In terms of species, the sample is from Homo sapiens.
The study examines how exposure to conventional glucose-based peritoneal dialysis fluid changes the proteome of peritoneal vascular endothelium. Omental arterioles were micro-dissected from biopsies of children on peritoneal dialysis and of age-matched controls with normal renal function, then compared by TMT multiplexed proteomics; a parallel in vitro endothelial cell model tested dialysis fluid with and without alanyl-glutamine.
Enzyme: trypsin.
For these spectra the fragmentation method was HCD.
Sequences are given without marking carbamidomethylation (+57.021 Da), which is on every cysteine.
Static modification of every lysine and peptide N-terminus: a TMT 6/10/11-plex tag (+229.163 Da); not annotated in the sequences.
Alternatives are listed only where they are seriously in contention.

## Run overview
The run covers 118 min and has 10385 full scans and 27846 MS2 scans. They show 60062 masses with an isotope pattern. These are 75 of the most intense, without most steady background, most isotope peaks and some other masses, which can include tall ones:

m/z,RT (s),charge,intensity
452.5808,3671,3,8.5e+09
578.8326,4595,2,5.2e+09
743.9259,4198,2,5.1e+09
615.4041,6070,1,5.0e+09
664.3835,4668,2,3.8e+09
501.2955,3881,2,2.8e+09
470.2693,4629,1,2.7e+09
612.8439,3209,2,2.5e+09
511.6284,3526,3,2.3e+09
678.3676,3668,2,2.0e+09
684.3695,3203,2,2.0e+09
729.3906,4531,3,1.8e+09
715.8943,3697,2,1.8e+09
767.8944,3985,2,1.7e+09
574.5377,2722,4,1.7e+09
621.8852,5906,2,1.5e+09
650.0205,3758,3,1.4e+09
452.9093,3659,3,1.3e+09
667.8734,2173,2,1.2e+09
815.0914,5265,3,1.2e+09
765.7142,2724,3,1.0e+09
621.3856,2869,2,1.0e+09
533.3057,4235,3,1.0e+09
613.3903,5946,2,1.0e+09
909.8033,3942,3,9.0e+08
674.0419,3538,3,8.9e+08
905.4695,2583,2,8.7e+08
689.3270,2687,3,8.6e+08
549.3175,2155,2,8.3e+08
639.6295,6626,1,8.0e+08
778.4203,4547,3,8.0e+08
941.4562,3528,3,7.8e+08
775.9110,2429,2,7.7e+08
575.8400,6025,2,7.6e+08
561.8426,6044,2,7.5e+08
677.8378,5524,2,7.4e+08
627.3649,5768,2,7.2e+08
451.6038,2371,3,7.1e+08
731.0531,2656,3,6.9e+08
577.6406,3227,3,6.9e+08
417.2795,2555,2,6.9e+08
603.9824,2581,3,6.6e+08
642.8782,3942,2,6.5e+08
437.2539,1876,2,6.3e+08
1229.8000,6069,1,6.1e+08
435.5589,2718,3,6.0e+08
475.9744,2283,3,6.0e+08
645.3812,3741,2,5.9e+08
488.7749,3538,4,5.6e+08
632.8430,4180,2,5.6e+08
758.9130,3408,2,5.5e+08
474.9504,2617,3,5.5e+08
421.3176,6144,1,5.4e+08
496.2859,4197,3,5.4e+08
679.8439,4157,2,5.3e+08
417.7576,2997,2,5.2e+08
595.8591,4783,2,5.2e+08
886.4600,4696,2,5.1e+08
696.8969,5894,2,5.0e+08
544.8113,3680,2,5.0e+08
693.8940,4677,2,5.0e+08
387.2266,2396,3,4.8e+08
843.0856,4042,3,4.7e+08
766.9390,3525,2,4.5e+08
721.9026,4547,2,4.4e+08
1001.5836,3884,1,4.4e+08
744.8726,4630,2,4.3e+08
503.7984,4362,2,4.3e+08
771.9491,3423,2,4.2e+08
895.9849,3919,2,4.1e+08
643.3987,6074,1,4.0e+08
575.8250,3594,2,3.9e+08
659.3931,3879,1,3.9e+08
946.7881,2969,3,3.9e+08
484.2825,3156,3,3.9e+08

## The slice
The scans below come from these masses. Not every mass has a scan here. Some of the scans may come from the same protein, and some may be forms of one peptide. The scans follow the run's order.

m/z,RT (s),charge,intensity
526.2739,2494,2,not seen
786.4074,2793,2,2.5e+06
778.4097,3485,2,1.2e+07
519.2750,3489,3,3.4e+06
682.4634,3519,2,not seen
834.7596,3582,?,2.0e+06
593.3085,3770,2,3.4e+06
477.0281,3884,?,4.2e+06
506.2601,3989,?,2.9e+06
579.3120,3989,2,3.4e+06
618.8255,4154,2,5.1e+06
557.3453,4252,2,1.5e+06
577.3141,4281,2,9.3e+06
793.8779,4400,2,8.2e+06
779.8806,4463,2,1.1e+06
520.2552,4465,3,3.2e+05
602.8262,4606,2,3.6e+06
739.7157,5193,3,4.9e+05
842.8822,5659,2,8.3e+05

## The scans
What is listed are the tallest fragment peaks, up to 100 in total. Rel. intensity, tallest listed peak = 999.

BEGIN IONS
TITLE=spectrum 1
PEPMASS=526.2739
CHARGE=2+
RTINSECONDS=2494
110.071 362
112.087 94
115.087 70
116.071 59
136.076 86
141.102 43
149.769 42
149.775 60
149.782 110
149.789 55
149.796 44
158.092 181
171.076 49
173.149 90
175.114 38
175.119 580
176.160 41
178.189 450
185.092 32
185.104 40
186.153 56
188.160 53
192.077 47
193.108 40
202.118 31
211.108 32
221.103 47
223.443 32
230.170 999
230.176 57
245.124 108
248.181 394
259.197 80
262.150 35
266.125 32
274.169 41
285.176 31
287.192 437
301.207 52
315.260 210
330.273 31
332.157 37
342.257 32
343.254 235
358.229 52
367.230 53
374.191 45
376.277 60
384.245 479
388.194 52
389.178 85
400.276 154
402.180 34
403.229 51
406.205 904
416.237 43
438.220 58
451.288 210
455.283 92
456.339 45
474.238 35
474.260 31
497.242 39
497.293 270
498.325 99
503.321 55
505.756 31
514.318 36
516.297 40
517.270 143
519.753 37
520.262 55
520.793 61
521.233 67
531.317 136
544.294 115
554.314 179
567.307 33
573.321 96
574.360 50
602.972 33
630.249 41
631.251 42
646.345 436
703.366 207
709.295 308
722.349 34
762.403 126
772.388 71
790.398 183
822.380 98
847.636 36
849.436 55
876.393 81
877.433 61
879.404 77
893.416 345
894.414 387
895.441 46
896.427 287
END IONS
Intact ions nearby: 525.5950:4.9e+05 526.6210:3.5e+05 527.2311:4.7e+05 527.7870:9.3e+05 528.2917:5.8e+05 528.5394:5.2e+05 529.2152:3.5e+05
Fragment ions: 175.119 (y1 +R); 262.150 (y2 +S); 406.205 (y4 +GS); 521.233 (y5 +D); 709.295 (y7 +GM); 343.254 (b1 +I); 400.276 (b2 +G); 531.317 (b3 +M); 646.345 (b4 +D); 703.366 (b5 +G); 790.398 (b6 +S); 877.433 (b7 +S); 158.092 (y1-NH3); 245.124 (y2-NH3); 332.157 (y3-NH3); 388.194 (y4-H2O); 389.178 (y4-NH3); 772.388 (b6-H2O); 315.260 (a1); 503.321 (a3); 762.403 (a6); 849.436 (a7); 517.270 (parent-H2O 2+); 112.087 (imm R-NH3); 230.170 (cleaved tag)
Top candidate: IGMDGSSR [near certain]

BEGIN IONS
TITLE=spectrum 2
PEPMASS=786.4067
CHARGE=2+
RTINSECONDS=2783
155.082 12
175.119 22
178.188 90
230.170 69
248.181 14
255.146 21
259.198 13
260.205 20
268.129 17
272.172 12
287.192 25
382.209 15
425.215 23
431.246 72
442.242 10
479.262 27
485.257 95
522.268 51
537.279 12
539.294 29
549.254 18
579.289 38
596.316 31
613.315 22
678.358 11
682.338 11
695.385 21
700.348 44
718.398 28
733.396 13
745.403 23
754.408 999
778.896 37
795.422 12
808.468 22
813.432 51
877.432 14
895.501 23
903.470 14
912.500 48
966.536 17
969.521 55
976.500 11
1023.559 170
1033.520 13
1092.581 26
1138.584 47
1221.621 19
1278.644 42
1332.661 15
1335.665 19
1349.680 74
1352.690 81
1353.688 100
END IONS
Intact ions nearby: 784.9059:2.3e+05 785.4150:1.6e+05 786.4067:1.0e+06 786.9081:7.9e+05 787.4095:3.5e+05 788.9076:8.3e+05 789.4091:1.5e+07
Fragment ions: 175.119 (y1 +R); 272.172 (y2 +P); 442.242 (y4 +P(ox)G); 539.294 (y5 +P); 596.316 (y6 +G); 695.385 (y7 +V); 808.468 (y8 +I); 895.501 (y9 +S); 966.536 (y10 +A); 1023.559 (y11 +G); 1138.584 (y12 +D); 287.192 (b1 +G); 549.254 (b3 +M(ox)D); 877.432 (b7); 976.500 (b8 +V); 1033.520 (b9 +G); 255.146 (y2-NH3); 425.215 (y4-NH3); 522.268 (y5-NH3); 579.289 (y6-NH3); 678.358 (y7-NH3); 1221.621 (y13-CH4SO); 485.257 (b3-CH4SO); 613.315 (b5-CH4SO); 700.348 (b6-CH4SO); 813.432 (b7-CH4SO); 912.500 (b8-CH4SO); 969.521 (b9-CH4SO); 259.198 (a1); 754.408 (parent-CH4SO 2+); 268.129 (internal-GPP(ox)); 230.170 (cleaved tag)
Top candidate: GM(ox)DGASIVGPP(ox)GPR [likely]

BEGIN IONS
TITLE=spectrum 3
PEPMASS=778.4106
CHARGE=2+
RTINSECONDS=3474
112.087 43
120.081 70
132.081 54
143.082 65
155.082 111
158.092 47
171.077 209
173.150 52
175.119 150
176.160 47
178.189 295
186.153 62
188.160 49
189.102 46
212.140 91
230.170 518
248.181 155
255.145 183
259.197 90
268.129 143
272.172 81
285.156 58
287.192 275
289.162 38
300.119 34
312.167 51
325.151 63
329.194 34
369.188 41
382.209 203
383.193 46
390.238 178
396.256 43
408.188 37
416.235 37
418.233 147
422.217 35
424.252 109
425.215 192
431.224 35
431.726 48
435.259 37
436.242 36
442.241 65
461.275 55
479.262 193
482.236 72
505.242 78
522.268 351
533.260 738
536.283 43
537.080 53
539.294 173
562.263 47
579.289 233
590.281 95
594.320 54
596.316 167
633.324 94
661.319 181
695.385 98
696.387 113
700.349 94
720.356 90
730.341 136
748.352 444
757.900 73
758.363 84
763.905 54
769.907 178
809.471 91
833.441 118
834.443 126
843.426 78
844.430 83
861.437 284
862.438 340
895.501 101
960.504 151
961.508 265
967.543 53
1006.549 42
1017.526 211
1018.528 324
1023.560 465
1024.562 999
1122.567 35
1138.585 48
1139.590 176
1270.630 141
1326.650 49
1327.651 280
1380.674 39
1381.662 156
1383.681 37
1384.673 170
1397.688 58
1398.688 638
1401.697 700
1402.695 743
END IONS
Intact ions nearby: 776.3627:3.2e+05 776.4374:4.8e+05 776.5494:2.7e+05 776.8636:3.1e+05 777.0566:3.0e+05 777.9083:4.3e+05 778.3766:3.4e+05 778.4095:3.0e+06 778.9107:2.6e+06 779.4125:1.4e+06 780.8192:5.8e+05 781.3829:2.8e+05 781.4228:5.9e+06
Fragment ions: 175.119 (y1 +R); 272.172 (y2 +P); 329.194 (y3 +G); 442.241 (y4 +P(ox)); 539.294 (y5 +P); 596.316 (y6 +G); 695.385 (y7 +V); 895.501 (y9 +SI); 1023.560 (y11 +GA); 1138.585 (y12 +D); 287.192 (b1 +G); 418.233 (b2 +M); 533.260 (b3 +D); 590.281 (b4 +G); 661.319 (b5 +A); 748.352 (b6 +S); 861.437 (b7 +I); 960.504 (b8 +V); 1017.526 (b9 +G); 158.092 (y1-NH3); 255.145 (y2-NH3); 312.167 (y3-NH3); 425.215 (y4-NH3); 522.268 (y5-NH3); 579.289 (y6-NH3); 730.341 (b6-H2O); 843.426 (b7-H2O); 259.197 (a1); 390.238 (a2); 633.324 (a5); 720.356 (a6); 833.441 (a7); 268.129 (internal-GPP(ox)); 325.151 (internal-GPP(ox)G); 112.087 (imm R-NH3); 230.170 (cleaved tag); 834.443 (a7 M+1); 844.430 (b7-H2O M+1)
Top candidate: GMDGASIVGPP(ox)GPR [very likely]

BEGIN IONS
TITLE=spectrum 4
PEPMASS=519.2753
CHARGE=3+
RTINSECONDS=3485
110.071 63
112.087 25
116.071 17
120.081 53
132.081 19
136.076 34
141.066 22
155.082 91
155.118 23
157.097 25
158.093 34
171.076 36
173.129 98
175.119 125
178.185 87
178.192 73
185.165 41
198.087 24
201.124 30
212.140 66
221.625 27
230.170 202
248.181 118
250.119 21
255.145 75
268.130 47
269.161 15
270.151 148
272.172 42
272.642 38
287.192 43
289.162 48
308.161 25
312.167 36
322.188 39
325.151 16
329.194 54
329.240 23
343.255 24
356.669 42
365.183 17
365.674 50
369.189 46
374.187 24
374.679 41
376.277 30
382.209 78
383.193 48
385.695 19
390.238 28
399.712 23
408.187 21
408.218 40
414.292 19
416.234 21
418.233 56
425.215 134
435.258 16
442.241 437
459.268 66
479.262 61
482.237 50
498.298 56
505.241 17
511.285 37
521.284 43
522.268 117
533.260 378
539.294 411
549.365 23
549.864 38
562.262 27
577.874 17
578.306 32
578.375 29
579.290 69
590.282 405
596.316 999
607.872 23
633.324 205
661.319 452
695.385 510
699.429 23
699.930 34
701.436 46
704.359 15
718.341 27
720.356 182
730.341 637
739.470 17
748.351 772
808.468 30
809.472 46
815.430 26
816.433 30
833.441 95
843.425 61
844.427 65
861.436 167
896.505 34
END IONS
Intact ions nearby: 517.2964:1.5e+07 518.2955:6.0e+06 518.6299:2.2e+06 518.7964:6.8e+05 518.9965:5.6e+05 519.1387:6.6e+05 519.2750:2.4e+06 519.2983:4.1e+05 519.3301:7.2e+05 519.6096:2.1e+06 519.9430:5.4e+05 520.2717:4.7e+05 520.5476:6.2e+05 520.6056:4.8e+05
Same neutral mass as scan 3, at another charge and at about the same time. Recurring here: scan 3's b7, y1, y2, y3, y4, y5, y6 and y7.
Fragment ions: 175.119 (y1 +R); 272.172 (y2 +P); 329.194 (y3 +G); 442.241 (y4 +P(ox)); 221.625 (y4 2+); 539.294 (y5 +P); 270.151 (y5 2+); 596.316 (y6 +G); 695.385 (y7 +V); 808.468 (y8 +I); 287.192 (b1 +G); 418.233 (b2 +M); 533.260 (b3 +D); 590.282 (b4 +G); 661.319 (b5 +A); 748.351 (b6 +S); 861.436 (b7 +I); 158.093 (y1-NH3); 255.145 (y2-NH3); 312.167 (y3-NH3); 425.215 (y4-NH3); 522.268 (y5-NH3); 579.290 (y6-NH3); 730.341 (b6-H2O); 843.425 (b7-H2O); 390.238 (a2); 633.324 (a5); 720.356 (a6); 833.441 (a7); 155.082 (internal-GP); 157.097 (internal-VG); 171.076 (internal-P(ox)G); 173.129 (internal-SI-CO); 201.124 (internal-SI); 268.130 (internal-GPP(ox)); 325.151 (internal-GPP(ox)G); 365.183 (internal-PP(ox)GP); 112.087 (imm R-NH3); 230.170 (cleaved tag); 844.427 (b7-H2O M+1)
Top candidate: GMDGASIVGPP(ox)GPR [very likely]

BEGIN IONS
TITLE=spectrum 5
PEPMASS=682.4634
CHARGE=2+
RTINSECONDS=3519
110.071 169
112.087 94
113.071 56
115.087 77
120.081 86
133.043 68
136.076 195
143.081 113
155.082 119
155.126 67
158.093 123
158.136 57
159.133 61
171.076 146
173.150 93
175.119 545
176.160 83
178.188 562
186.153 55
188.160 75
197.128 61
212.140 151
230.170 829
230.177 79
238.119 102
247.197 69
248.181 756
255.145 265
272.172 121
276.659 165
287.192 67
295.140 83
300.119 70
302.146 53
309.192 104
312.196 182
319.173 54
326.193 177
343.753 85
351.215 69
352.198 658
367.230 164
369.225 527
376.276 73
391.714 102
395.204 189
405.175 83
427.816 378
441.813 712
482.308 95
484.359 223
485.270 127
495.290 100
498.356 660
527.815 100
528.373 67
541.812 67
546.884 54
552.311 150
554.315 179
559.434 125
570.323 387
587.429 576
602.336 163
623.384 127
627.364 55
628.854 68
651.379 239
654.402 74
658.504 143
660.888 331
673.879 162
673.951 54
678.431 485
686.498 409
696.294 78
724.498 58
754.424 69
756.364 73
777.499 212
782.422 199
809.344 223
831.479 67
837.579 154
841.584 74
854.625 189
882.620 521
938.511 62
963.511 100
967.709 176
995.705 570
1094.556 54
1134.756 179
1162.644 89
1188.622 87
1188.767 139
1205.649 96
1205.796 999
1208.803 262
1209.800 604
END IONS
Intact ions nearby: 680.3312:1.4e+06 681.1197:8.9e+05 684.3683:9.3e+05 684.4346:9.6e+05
Fragment ions: 175.119 (y1 +R); 272.172 (y2 +P); 369.225 (y3 +P); 482.308 (y4 +I); 678.431 (y6 +PV); 777.499 (y7 +V); 587.429 (b1 +K); 686.498 (b2 +V); 882.620 (b4 +PV); 441.813 (b4 2+); 995.705 (b5 +I); 498.356 (b5 2+); 546.884 (b6 2+ +P); 158.093 (y1-NH3); 255.145 (y2-NH3); 351.215 (y3-H2O); 352.198 (y3-NH3); 559.434 (a1); 658.504 (a2); 854.625 (a4); 967.709 (a5); 673.951 (parent-NH3 2+); 112.087 (imm R-NH3); 230.170 (cleaved tag)
Top candidate: KVPVIPPR [near certain]

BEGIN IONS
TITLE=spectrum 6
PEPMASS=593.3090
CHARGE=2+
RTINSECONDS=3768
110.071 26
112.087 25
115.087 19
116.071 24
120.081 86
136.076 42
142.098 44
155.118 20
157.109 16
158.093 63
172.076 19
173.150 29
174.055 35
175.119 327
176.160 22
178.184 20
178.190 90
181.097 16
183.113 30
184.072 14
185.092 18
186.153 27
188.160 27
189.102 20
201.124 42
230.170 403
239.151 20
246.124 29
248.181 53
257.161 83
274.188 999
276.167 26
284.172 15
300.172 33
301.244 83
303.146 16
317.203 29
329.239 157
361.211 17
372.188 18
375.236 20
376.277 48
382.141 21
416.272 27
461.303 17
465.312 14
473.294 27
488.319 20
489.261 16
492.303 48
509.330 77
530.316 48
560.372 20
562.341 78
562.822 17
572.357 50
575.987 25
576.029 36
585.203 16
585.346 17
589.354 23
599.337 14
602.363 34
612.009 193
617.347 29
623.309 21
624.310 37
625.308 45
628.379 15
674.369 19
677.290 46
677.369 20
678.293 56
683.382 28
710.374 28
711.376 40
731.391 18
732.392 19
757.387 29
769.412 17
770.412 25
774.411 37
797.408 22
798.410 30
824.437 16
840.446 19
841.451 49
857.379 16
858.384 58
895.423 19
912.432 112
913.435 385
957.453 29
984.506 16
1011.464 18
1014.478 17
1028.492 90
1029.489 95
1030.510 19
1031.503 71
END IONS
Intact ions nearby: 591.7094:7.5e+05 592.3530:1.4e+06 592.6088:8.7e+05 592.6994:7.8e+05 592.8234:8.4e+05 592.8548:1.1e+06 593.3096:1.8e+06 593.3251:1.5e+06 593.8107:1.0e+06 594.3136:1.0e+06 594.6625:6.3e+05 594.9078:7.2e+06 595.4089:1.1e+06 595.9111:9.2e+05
Fragment ions: 175.119 (y1 +R); 274.188 (y2 +V); 857.379 (y6); 329.239 (b1 +V); 492.303 (b2 +Y); 710.374 (b3 +W(diox)); 797.408 (b4 +S); 912.432 (b5 +D); 157.109 (y1-H2O); 158.093 (y1-NH3); 257.161 (y2-NH3); 372.188 (y3-NH3); 677.290 (y5-NH3); 301.244 (a1); 769.412 (a4); 112.087 (imm R-NH3); 136.076 (imm Y); 230.170 (cleaved tag)
Top candidate: VYW(diox)SDVR [very likely]

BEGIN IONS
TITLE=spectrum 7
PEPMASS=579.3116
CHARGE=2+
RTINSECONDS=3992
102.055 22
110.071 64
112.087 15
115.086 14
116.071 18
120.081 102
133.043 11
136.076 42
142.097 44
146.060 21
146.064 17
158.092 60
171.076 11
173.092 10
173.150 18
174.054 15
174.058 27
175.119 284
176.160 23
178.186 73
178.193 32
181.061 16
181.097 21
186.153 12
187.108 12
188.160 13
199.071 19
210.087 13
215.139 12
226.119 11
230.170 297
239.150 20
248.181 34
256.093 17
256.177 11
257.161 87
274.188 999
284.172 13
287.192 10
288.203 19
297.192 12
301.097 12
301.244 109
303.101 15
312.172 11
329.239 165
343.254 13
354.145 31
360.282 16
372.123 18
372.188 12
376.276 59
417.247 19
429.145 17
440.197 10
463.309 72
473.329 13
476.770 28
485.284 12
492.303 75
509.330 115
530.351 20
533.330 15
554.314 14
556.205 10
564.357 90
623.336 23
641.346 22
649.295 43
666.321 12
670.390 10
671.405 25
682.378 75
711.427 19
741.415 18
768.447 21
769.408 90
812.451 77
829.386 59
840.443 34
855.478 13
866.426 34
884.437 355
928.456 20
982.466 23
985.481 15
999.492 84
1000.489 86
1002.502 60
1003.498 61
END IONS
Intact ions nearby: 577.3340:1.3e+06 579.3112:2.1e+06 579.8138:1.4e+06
Against scan 6, the neutral mass is about 27.99 Da lighter. Shared peaks include scan 6's b1, b2, y1 and y2. Moved by the same mass: scan 6's b3 to 682.378, b4 to 769.408, b5 to 884.437, y6 to 829.386.
Fragment ions: 175.119 (y1 +R); 274.188 (y2 +V); 666.321 (y5 +W(kyn)SD); 829.386 (y6 +Y); 329.239 (b1 +V); 492.303 (b2 +Y); 682.378 (b3 +W(kyn)); 769.408 (b4 +S); 884.437 (b5 +D); 158.092 (y1-NH3); 256.177 (y2-H2O); 257.161 (y2-NH3); 372.188 (y3-NH3); 649.295 (y5-NH3); 866.426 (b5-H2O); 301.244 (a1); 741.415 (a4); 354.145 (internal-YW(kyn)); 556.205 (internal-YW(kyn)SD); 112.087 (imm R-NH3); 136.076 (imm Y); 230.170 (cleaved tag)
Top candidate: VYW(kyn)SDVR [very likely]

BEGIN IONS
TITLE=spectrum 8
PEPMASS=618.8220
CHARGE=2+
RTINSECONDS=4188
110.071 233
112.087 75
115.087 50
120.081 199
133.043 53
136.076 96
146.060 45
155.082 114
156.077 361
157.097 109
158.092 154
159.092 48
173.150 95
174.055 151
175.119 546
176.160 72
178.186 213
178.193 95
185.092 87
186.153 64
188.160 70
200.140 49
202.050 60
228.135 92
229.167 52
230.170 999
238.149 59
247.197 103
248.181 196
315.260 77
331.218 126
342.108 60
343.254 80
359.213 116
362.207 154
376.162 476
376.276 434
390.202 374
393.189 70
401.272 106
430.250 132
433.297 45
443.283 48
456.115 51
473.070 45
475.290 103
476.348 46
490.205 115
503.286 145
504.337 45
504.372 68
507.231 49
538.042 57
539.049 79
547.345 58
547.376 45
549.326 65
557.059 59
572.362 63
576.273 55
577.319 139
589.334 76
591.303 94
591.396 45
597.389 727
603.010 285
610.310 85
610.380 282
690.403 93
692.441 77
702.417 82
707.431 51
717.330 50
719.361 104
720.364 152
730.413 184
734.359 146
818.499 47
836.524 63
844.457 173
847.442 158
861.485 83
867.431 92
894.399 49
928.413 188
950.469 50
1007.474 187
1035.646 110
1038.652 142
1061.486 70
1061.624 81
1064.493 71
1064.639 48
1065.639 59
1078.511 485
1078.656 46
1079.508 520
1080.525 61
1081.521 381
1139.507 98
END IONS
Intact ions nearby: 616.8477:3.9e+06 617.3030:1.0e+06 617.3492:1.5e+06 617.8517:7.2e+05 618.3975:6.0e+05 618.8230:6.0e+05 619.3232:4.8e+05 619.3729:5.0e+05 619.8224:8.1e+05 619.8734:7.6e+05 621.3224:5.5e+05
Fragment ions: 175.119 (y1 +R); 393.189 (y2 +W(diox)); 507.231 (y3 +N); 734.359 (y5 +NI); 847.442 (y6 +I); 390.202 (b1 +C); 503.286 (b2 +I); 730.413 (b4 +NI); 844.457 (b5 +N); 158.092 (y1-NH3); 376.162 (y2-NH3); 490.205 (y3-NH3); 717.330 (y5-NH3); 362.207 (a1); 475.290 (a2); 589.334 (a3); 702.417 (a4); 610.310 (parent-NH3 2+); 112.087 (imm R-NH3); 133.043 (imm C(cam)); 159.092 (imm W); 230.170 (cleaved tag)
Top candidate: CININW(diox)R [very likely]

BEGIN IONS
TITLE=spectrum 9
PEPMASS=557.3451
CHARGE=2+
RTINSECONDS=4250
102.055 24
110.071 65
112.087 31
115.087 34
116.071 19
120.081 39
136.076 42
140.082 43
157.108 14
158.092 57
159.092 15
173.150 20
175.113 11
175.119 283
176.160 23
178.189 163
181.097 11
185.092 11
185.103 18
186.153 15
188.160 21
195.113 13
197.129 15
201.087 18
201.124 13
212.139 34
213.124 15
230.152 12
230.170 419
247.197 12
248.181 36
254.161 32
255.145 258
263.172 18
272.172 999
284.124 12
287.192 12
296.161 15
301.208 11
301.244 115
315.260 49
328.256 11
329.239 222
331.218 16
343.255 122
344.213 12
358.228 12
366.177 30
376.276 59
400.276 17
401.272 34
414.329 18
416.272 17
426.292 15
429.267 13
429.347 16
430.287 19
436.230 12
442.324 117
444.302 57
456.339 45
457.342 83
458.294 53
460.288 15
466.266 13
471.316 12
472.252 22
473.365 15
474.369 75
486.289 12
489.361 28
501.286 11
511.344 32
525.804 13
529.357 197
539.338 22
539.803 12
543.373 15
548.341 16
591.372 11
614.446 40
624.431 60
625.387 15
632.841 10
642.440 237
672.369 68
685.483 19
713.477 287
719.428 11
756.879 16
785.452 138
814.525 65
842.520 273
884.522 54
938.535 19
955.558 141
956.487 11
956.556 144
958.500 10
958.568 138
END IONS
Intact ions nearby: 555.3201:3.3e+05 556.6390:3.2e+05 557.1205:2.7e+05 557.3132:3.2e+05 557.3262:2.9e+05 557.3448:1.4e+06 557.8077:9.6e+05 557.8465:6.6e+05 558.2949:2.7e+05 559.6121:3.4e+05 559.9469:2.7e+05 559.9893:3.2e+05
Fragment ions: 175.119 (y1 +R); 272.172 (y2 +P); 472.252 (y4 +AE); 672.369 (y6 +SL); 785.452 (y7 +I); 329.239 (b1 +V); 442.324 (b2 +I); 529.357 (b3 +S); 642.440 (b4 +L); 713.477 (b5 +A); 842.520 (b6 +E); 157.108 (y1-H2O); 158.092 (y1-NH3); 254.161 (y2-H2O); 255.145 (y2-NH3); 511.344 (b3-H2O); 624.431 (b4-H2O); 301.244 (a1); 414.329 (a2); 614.446 (a4); 685.483 (a5); 814.525 (a6); 548.341 (parent-H2O 2+); 201.087 (internal-AE); 201.124 (internal-IS); 102.055 (imm E); 112.087 (imm R-NH3); 230.170 (cleaved tag)
Top candidate: VISLAEPR [near certain]

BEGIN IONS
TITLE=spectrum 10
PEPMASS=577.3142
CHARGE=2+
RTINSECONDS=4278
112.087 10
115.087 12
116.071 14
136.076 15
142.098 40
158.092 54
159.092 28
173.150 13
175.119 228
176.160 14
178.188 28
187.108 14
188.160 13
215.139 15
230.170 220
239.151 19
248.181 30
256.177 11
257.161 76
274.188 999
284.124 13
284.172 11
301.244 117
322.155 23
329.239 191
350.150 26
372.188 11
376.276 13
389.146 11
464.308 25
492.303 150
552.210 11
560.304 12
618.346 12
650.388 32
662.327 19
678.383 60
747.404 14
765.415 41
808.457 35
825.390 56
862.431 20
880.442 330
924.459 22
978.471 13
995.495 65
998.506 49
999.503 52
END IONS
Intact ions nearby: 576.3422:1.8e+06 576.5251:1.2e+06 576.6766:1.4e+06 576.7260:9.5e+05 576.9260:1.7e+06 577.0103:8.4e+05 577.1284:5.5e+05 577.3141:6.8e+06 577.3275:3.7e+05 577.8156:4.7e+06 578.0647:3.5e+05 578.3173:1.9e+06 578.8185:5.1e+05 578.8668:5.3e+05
Compared with scan 7, this peptide measures about 3.99 Da lighter. The peaks in common include that scan's b1, b2, y1 and y2. Shifted by that mass: scan 7's b3 to 678.383, b4 to 765.415, b5 to 880.442, y5 to 662.327, y6 to 825.390.
Fragment ions: 175.119 (y1 +R); 274.188 (y2 +V); 662.327 (y5 +WSD); 825.390 (y6 +Y); 329.239 (b1 +V); 492.303 (b2 +Y); 678.383 (b3 +W); 765.415 (b4 +S); 880.442 (b5 +D); 158.092 (y1-NH3); 256.177 (y2-H2O); 257.161 (y2-NH3); 372.188 (y3-NH3); 747.404 (b4-H2O); 862.431 (b5-H2O); 301.244 (a1); 464.308 (a2); 650.388 (a3); 322.155 (internal-YW-CO); 350.150 (internal-YW); 389.146 (internal-WSD); 552.210 (internal-YWSD); 112.087 (imm R-NH3); 136.076 (imm Y); 159.092 (imm W); 230.170 (cleaved tag)
Top candidate: VYWSDVR [near certain]

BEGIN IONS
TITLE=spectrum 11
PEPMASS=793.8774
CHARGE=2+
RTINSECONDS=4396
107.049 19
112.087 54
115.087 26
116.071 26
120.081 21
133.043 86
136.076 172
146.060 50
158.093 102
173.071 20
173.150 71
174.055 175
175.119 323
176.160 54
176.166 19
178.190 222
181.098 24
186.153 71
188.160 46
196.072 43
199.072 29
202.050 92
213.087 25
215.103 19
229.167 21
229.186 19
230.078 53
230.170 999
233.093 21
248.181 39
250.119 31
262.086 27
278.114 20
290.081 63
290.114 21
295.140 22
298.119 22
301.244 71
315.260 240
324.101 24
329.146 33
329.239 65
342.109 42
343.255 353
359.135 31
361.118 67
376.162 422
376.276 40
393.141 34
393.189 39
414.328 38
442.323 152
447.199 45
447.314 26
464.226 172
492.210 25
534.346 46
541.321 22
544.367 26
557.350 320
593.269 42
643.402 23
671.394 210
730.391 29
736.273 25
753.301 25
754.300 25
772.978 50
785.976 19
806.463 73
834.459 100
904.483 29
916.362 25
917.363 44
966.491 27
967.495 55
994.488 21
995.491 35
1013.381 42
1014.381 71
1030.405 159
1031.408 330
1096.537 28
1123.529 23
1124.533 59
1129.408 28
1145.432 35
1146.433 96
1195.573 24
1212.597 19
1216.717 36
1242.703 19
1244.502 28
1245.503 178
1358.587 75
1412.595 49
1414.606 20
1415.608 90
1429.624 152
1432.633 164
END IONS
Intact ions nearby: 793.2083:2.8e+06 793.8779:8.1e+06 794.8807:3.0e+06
Fragment ions: 175.119 (y1 +R); 393.189 (y2 +W(diox)); 464.226 (y3 +A); 593.269 (y4 +E); 753.301 (y5 +C); 916.362 (y6 +Y); 1030.405 (y7 +N); 1145.432 (y8 +D); 1244.502 (y9 +V); 343.255 (b1 +L); 442.323 (b2 +V); 557.350 (b3 +D); 671.394 (b4 +N); 834.459 (b5 +Y); 994.488 (b6 +C); 1123.529 (b7 +E); 158.093 (y1-NH3); 376.162 (y2-NH3); 447.199 (y3-NH3); 736.273 (y5-NH3); 1013.381 (y7-NH3); 315.260 (a1); 414.328 (a2); 643.402 (a4); 806.463 (a5); 966.491 (a6); 329.146 (internal-VDN); 361.118 (internal-CEA); 393.141 (internal-DNY); 492.210 (internal-VDNY); 112.087 (imm R-NH3); 133.043 (imm C(cam)); 136.076 (imm Y); 230.170 (cleaved tag)
Top candidate: LVDNYCEAW(diox)R [very likely]

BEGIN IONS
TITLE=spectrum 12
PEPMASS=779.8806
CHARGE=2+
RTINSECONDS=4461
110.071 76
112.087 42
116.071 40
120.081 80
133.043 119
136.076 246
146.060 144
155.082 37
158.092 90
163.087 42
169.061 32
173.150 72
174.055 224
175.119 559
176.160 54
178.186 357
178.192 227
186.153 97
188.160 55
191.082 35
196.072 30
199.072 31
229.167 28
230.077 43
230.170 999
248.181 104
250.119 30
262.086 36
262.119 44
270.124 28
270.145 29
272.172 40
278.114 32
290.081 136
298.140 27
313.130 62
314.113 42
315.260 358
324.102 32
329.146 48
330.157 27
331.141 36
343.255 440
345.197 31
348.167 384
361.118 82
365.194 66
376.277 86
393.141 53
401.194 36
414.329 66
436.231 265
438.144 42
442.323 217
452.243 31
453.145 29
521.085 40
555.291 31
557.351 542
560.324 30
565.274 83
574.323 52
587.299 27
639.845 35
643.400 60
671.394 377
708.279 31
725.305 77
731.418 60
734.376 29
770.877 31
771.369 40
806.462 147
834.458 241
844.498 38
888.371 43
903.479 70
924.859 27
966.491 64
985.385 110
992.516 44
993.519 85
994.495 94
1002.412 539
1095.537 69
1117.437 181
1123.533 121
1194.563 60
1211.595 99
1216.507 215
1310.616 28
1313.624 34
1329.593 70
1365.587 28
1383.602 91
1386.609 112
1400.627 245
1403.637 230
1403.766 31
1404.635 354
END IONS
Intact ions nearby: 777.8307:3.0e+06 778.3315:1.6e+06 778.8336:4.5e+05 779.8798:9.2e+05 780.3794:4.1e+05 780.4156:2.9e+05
Relative to scan 11, this peptide measures about 27.99 Da lighter. Shared peaks include scan 11's b1, b2, b3, b4, b5, b6, b7 and y1. Moved by the same mass: that scan's y2 to 365.194, y3 to 436.231, y4 to 565.274, y5 to 725.305, y6 to 888.371.
Fragment ions: 175.119 (y1 +R); 365.194 (y2 +W(kyn)); 436.231 (y3 +A); 565.274 (y4 +E); 725.305 (y5 +C); 888.371 (y6 +Y); 1002.412 (y7 +N); 1117.437 (y8 +D); 1216.507 (y9 +V); 343.255 (b1 +L); 442.323 (b2 +V); 557.351 (b3 +D); 671.394 (b4 +N); 834.458 (b5 +Y); 994.495 (b6 +C); 1123.533 (b7 +E); 1194.563 (b8 +A); 158.092 (y1-NH3); 348.167 (y2-NH3); 708.279 (y5-NH3); 985.385 (y7-NH3); 315.260 (a1); 414.329 (a2); 643.400 (a4); 806.462 (a5); 966.491 (a6); 1095.537 (a7); 770.877 (parent-H2O 2+); 771.369 (parent-NH3 2+); 230.077 (internal-DN); 250.119 (internal-NY-CO); 262.086 (internal-CE-CO); 262.119 (internal-AW(kyn)); 278.114 (internal-NY); 290.081 (internal-CE); 324.102 (internal-YC); 329.146 (internal-VDN); 361.118 (internal-CEA); 393.141 (internal-DNY); 438.144 (internal-NYC); 453.145 (internal-YCE); 112.087 (imm R-NH3); 133.043 (imm C(cam)); 136.076 (imm Y); 230.170 (cleaved tag)
Top candidate: LVDNYCEAW(kyn)R [very likely]

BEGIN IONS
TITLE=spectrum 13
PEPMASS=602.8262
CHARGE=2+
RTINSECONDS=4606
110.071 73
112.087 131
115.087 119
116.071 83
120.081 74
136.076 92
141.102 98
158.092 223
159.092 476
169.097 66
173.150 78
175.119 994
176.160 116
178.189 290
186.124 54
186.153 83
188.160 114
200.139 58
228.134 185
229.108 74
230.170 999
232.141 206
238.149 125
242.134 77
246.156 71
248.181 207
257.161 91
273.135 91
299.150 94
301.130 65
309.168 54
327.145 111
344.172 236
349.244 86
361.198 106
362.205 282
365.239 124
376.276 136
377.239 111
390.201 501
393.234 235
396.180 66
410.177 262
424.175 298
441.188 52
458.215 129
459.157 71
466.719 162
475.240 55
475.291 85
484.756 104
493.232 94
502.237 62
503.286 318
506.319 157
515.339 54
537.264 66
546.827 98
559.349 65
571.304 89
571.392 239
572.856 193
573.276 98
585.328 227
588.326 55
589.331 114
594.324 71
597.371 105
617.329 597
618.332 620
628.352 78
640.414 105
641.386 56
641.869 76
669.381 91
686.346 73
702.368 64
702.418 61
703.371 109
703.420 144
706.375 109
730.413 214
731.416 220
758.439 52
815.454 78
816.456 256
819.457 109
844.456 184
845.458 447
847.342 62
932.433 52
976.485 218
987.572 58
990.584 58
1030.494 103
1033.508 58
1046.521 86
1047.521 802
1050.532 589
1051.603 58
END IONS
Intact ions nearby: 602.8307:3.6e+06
Against scan 8, this peptide measures about 31.99 Da lighter. Shared peaks include that scan's b1, b2, b4, b5 and y1. Moved by the same mass: scan 8's y2 to 361.198, y3 to 475.240, y5 to 702.368, y6 to 815.454.
Fragment ions: 175.119 (y1 +R); 361.198 (y2 +W); 475.240 (y3 +N); 588.326 (y4 +I); 702.368 (y5 +N); 815.454 (y6 +I); 390.201 (b1 +C); 503.286 (b2 +I); 617.329 (b3 +N); 730.413 (b4 +I); 844.456 (b5 +N); 158.092 (y1-NH3); 344.172 (y2-NH3); 458.215 (y3-NH3); 571.304 (y4-NH3); 362.205 (a1); 475.291 (a2); 589.331 (a3); 702.418 (a4); 816.456 (a5); 112.087 (imm R-NH3); 159.092 (imm W); 230.170 (cleaved tag)
Top candidate: CININWR [near certain]

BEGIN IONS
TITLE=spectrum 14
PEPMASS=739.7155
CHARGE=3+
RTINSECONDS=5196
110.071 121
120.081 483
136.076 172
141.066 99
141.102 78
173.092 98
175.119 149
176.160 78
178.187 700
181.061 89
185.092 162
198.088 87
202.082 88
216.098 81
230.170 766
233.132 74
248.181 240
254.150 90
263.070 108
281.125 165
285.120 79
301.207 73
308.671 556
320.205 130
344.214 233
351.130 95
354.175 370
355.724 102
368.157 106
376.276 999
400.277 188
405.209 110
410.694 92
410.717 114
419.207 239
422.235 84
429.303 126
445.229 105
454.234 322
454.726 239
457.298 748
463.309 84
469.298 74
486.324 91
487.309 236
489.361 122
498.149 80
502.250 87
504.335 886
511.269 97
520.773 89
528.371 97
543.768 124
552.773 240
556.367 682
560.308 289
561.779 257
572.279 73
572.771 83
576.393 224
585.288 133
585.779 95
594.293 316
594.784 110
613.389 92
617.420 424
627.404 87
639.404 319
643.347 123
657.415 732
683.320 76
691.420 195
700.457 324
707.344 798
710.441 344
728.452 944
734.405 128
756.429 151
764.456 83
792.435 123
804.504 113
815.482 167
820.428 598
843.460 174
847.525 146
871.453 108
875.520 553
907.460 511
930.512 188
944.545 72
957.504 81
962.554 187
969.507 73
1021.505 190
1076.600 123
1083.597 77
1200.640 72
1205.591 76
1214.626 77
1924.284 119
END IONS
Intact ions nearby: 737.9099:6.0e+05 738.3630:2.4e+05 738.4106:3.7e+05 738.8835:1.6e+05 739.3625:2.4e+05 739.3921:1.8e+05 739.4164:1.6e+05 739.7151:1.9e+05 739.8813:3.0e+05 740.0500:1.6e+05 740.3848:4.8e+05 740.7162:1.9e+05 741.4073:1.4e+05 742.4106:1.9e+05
Fragment ions: 376.276 (y1 +K); 504.335 (y2 +Q); 617.420 (y3 +L); 764.456 (y4 +M(ox)); 344.214 (b1 +N); 457.298 (b2 +L); 556.367 (b3 +V); 657.415 (b4 +T); 728.452 (b5 +A); 875.520 (b6 +F); 962.554 (b7 +S); 1076.600 (b8 +N); 486.324 (y2-H2O); 487.309 (y2-NH3); 815.482 (y5-CH4SO); 930.512 (y6-CH4SO); 639.404 (b4-H2O); 710.441 (b5-H2O); 944.545 (b7-H2O); 429.303 (a2); 528.371 (a3); 700.457 (a5); 847.525 (a6); 120.081 (imm F); 230.170 (cleaved tag)
Top candidate: NLVTAFSNM(ox)DDM(ox)LQK [near certain]

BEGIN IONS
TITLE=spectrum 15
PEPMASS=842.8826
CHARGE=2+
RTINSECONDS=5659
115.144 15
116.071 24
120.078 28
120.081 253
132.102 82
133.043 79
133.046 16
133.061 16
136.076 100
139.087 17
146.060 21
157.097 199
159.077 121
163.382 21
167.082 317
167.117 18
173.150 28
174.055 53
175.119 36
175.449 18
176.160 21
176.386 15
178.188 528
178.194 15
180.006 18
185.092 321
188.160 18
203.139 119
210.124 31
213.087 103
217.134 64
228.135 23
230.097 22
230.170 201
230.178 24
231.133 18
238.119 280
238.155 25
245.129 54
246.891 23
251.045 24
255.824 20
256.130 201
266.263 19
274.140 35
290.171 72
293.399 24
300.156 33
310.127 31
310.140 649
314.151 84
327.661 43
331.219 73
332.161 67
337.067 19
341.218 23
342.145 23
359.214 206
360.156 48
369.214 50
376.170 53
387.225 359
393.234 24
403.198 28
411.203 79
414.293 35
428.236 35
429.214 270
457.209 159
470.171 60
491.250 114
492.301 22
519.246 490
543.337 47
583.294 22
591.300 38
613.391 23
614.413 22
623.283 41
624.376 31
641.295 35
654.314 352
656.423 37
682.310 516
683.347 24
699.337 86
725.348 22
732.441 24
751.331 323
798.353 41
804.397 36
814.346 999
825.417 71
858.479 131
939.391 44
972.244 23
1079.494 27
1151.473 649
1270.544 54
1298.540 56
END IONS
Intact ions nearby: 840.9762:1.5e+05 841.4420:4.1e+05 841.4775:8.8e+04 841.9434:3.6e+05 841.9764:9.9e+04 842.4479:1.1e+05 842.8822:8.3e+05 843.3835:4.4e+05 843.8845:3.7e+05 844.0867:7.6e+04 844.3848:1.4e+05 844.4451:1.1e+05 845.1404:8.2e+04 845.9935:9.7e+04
Fragment ions: 132.102 (y1 +L); 203.139 (y2 +A); 290.171 (y3 +S); 387.225 (y4 +P); 359.214 (b1 +E); 519.246 (b2 +C); 682.310 (b3 +Y); 939.391 (b5 +CP); 1151.473 (b7 +PD); 1298.540 (b8 +F); 369.214 (y4-H2O); 825.417 (y8-H2O); 331.219 (a1); 491.250 (a2); 654.314 (a3); 1270.544 (a8); 238.119 (internal-PSA-H2O); 256.130 (internal-PSA); 310.140 (internal-PPD); 314.151 (internal-FPS-H2O); 332.161 (internal-FPS); 360.156 (internal-PDF); 403.198 (internal-FPSA); 457.209 (internal-PPDF); 470.171 (internal-CPPD); 641.295 (internal-PPDFPS); 120.081 (imm F); 133.043 (imm C(cam)); 136.076 (imm Y); 230.170 (cleaved tag)
Top candidate: ECYCPPDFPSAL [near certain]

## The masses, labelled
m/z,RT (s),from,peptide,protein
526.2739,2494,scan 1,IGMDGSSR,LRP1
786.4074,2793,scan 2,GM(ox)DGASIVGPP(ox)GPR (uncertain),"COL15A1, if the peptide is right"
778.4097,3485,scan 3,GMDGASIVGPP(ox)GPR,COL15A1
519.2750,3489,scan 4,GMDGASIVGPP(ox)GPR,COL15A1
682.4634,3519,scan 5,KVPVIPPR,PRELP
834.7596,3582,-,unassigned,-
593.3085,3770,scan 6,VYW(diox)SDVR,LRP1
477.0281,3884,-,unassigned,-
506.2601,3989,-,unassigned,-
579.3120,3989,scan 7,VYW(kyn)SDVR,LRP1
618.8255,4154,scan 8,CININW(diox)R,LRP1
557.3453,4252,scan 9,VISLAEPR,DARS1
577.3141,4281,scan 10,VYWSDVR,LRP1
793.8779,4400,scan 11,LVDNYCEAW(diox)R,COL15A1
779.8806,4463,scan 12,LVDNYCEAW(kyn)R,COL15A1
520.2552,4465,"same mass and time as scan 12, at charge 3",LVDNYCEAW(kyn)R,COL15A1
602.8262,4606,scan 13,CININWR,LRP1
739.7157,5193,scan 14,NLVTAFSNM(ox)DDM(ox)LQK,COL15A1
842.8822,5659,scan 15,ECYCPPDFPSAL,PRELP

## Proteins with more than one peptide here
- Scans 1, 6, 7, 8, 10 and 13: 3 peptides of Prolow-density lipoprotein receptor-related protein 1 (LRP1, Q07954). These scans cover residues 989-995, 1629-1635 and 3173-3180 of its 4544 residues.
- Scans 3, 4, 11, 12 and 14: 3 peptides of Collagen alpha-1(XV) chain (COL15A1, P39059). These scans cover residues 779-792, 1133-1147 and 1334-1343 of its 1388 residues. Scan 2 may belong here too.
- Scans 5 and 15: 2 peptides of Prolargin (PRELP, P51888). These scans cover residues 76-87 and 96-103 of its 382 residues.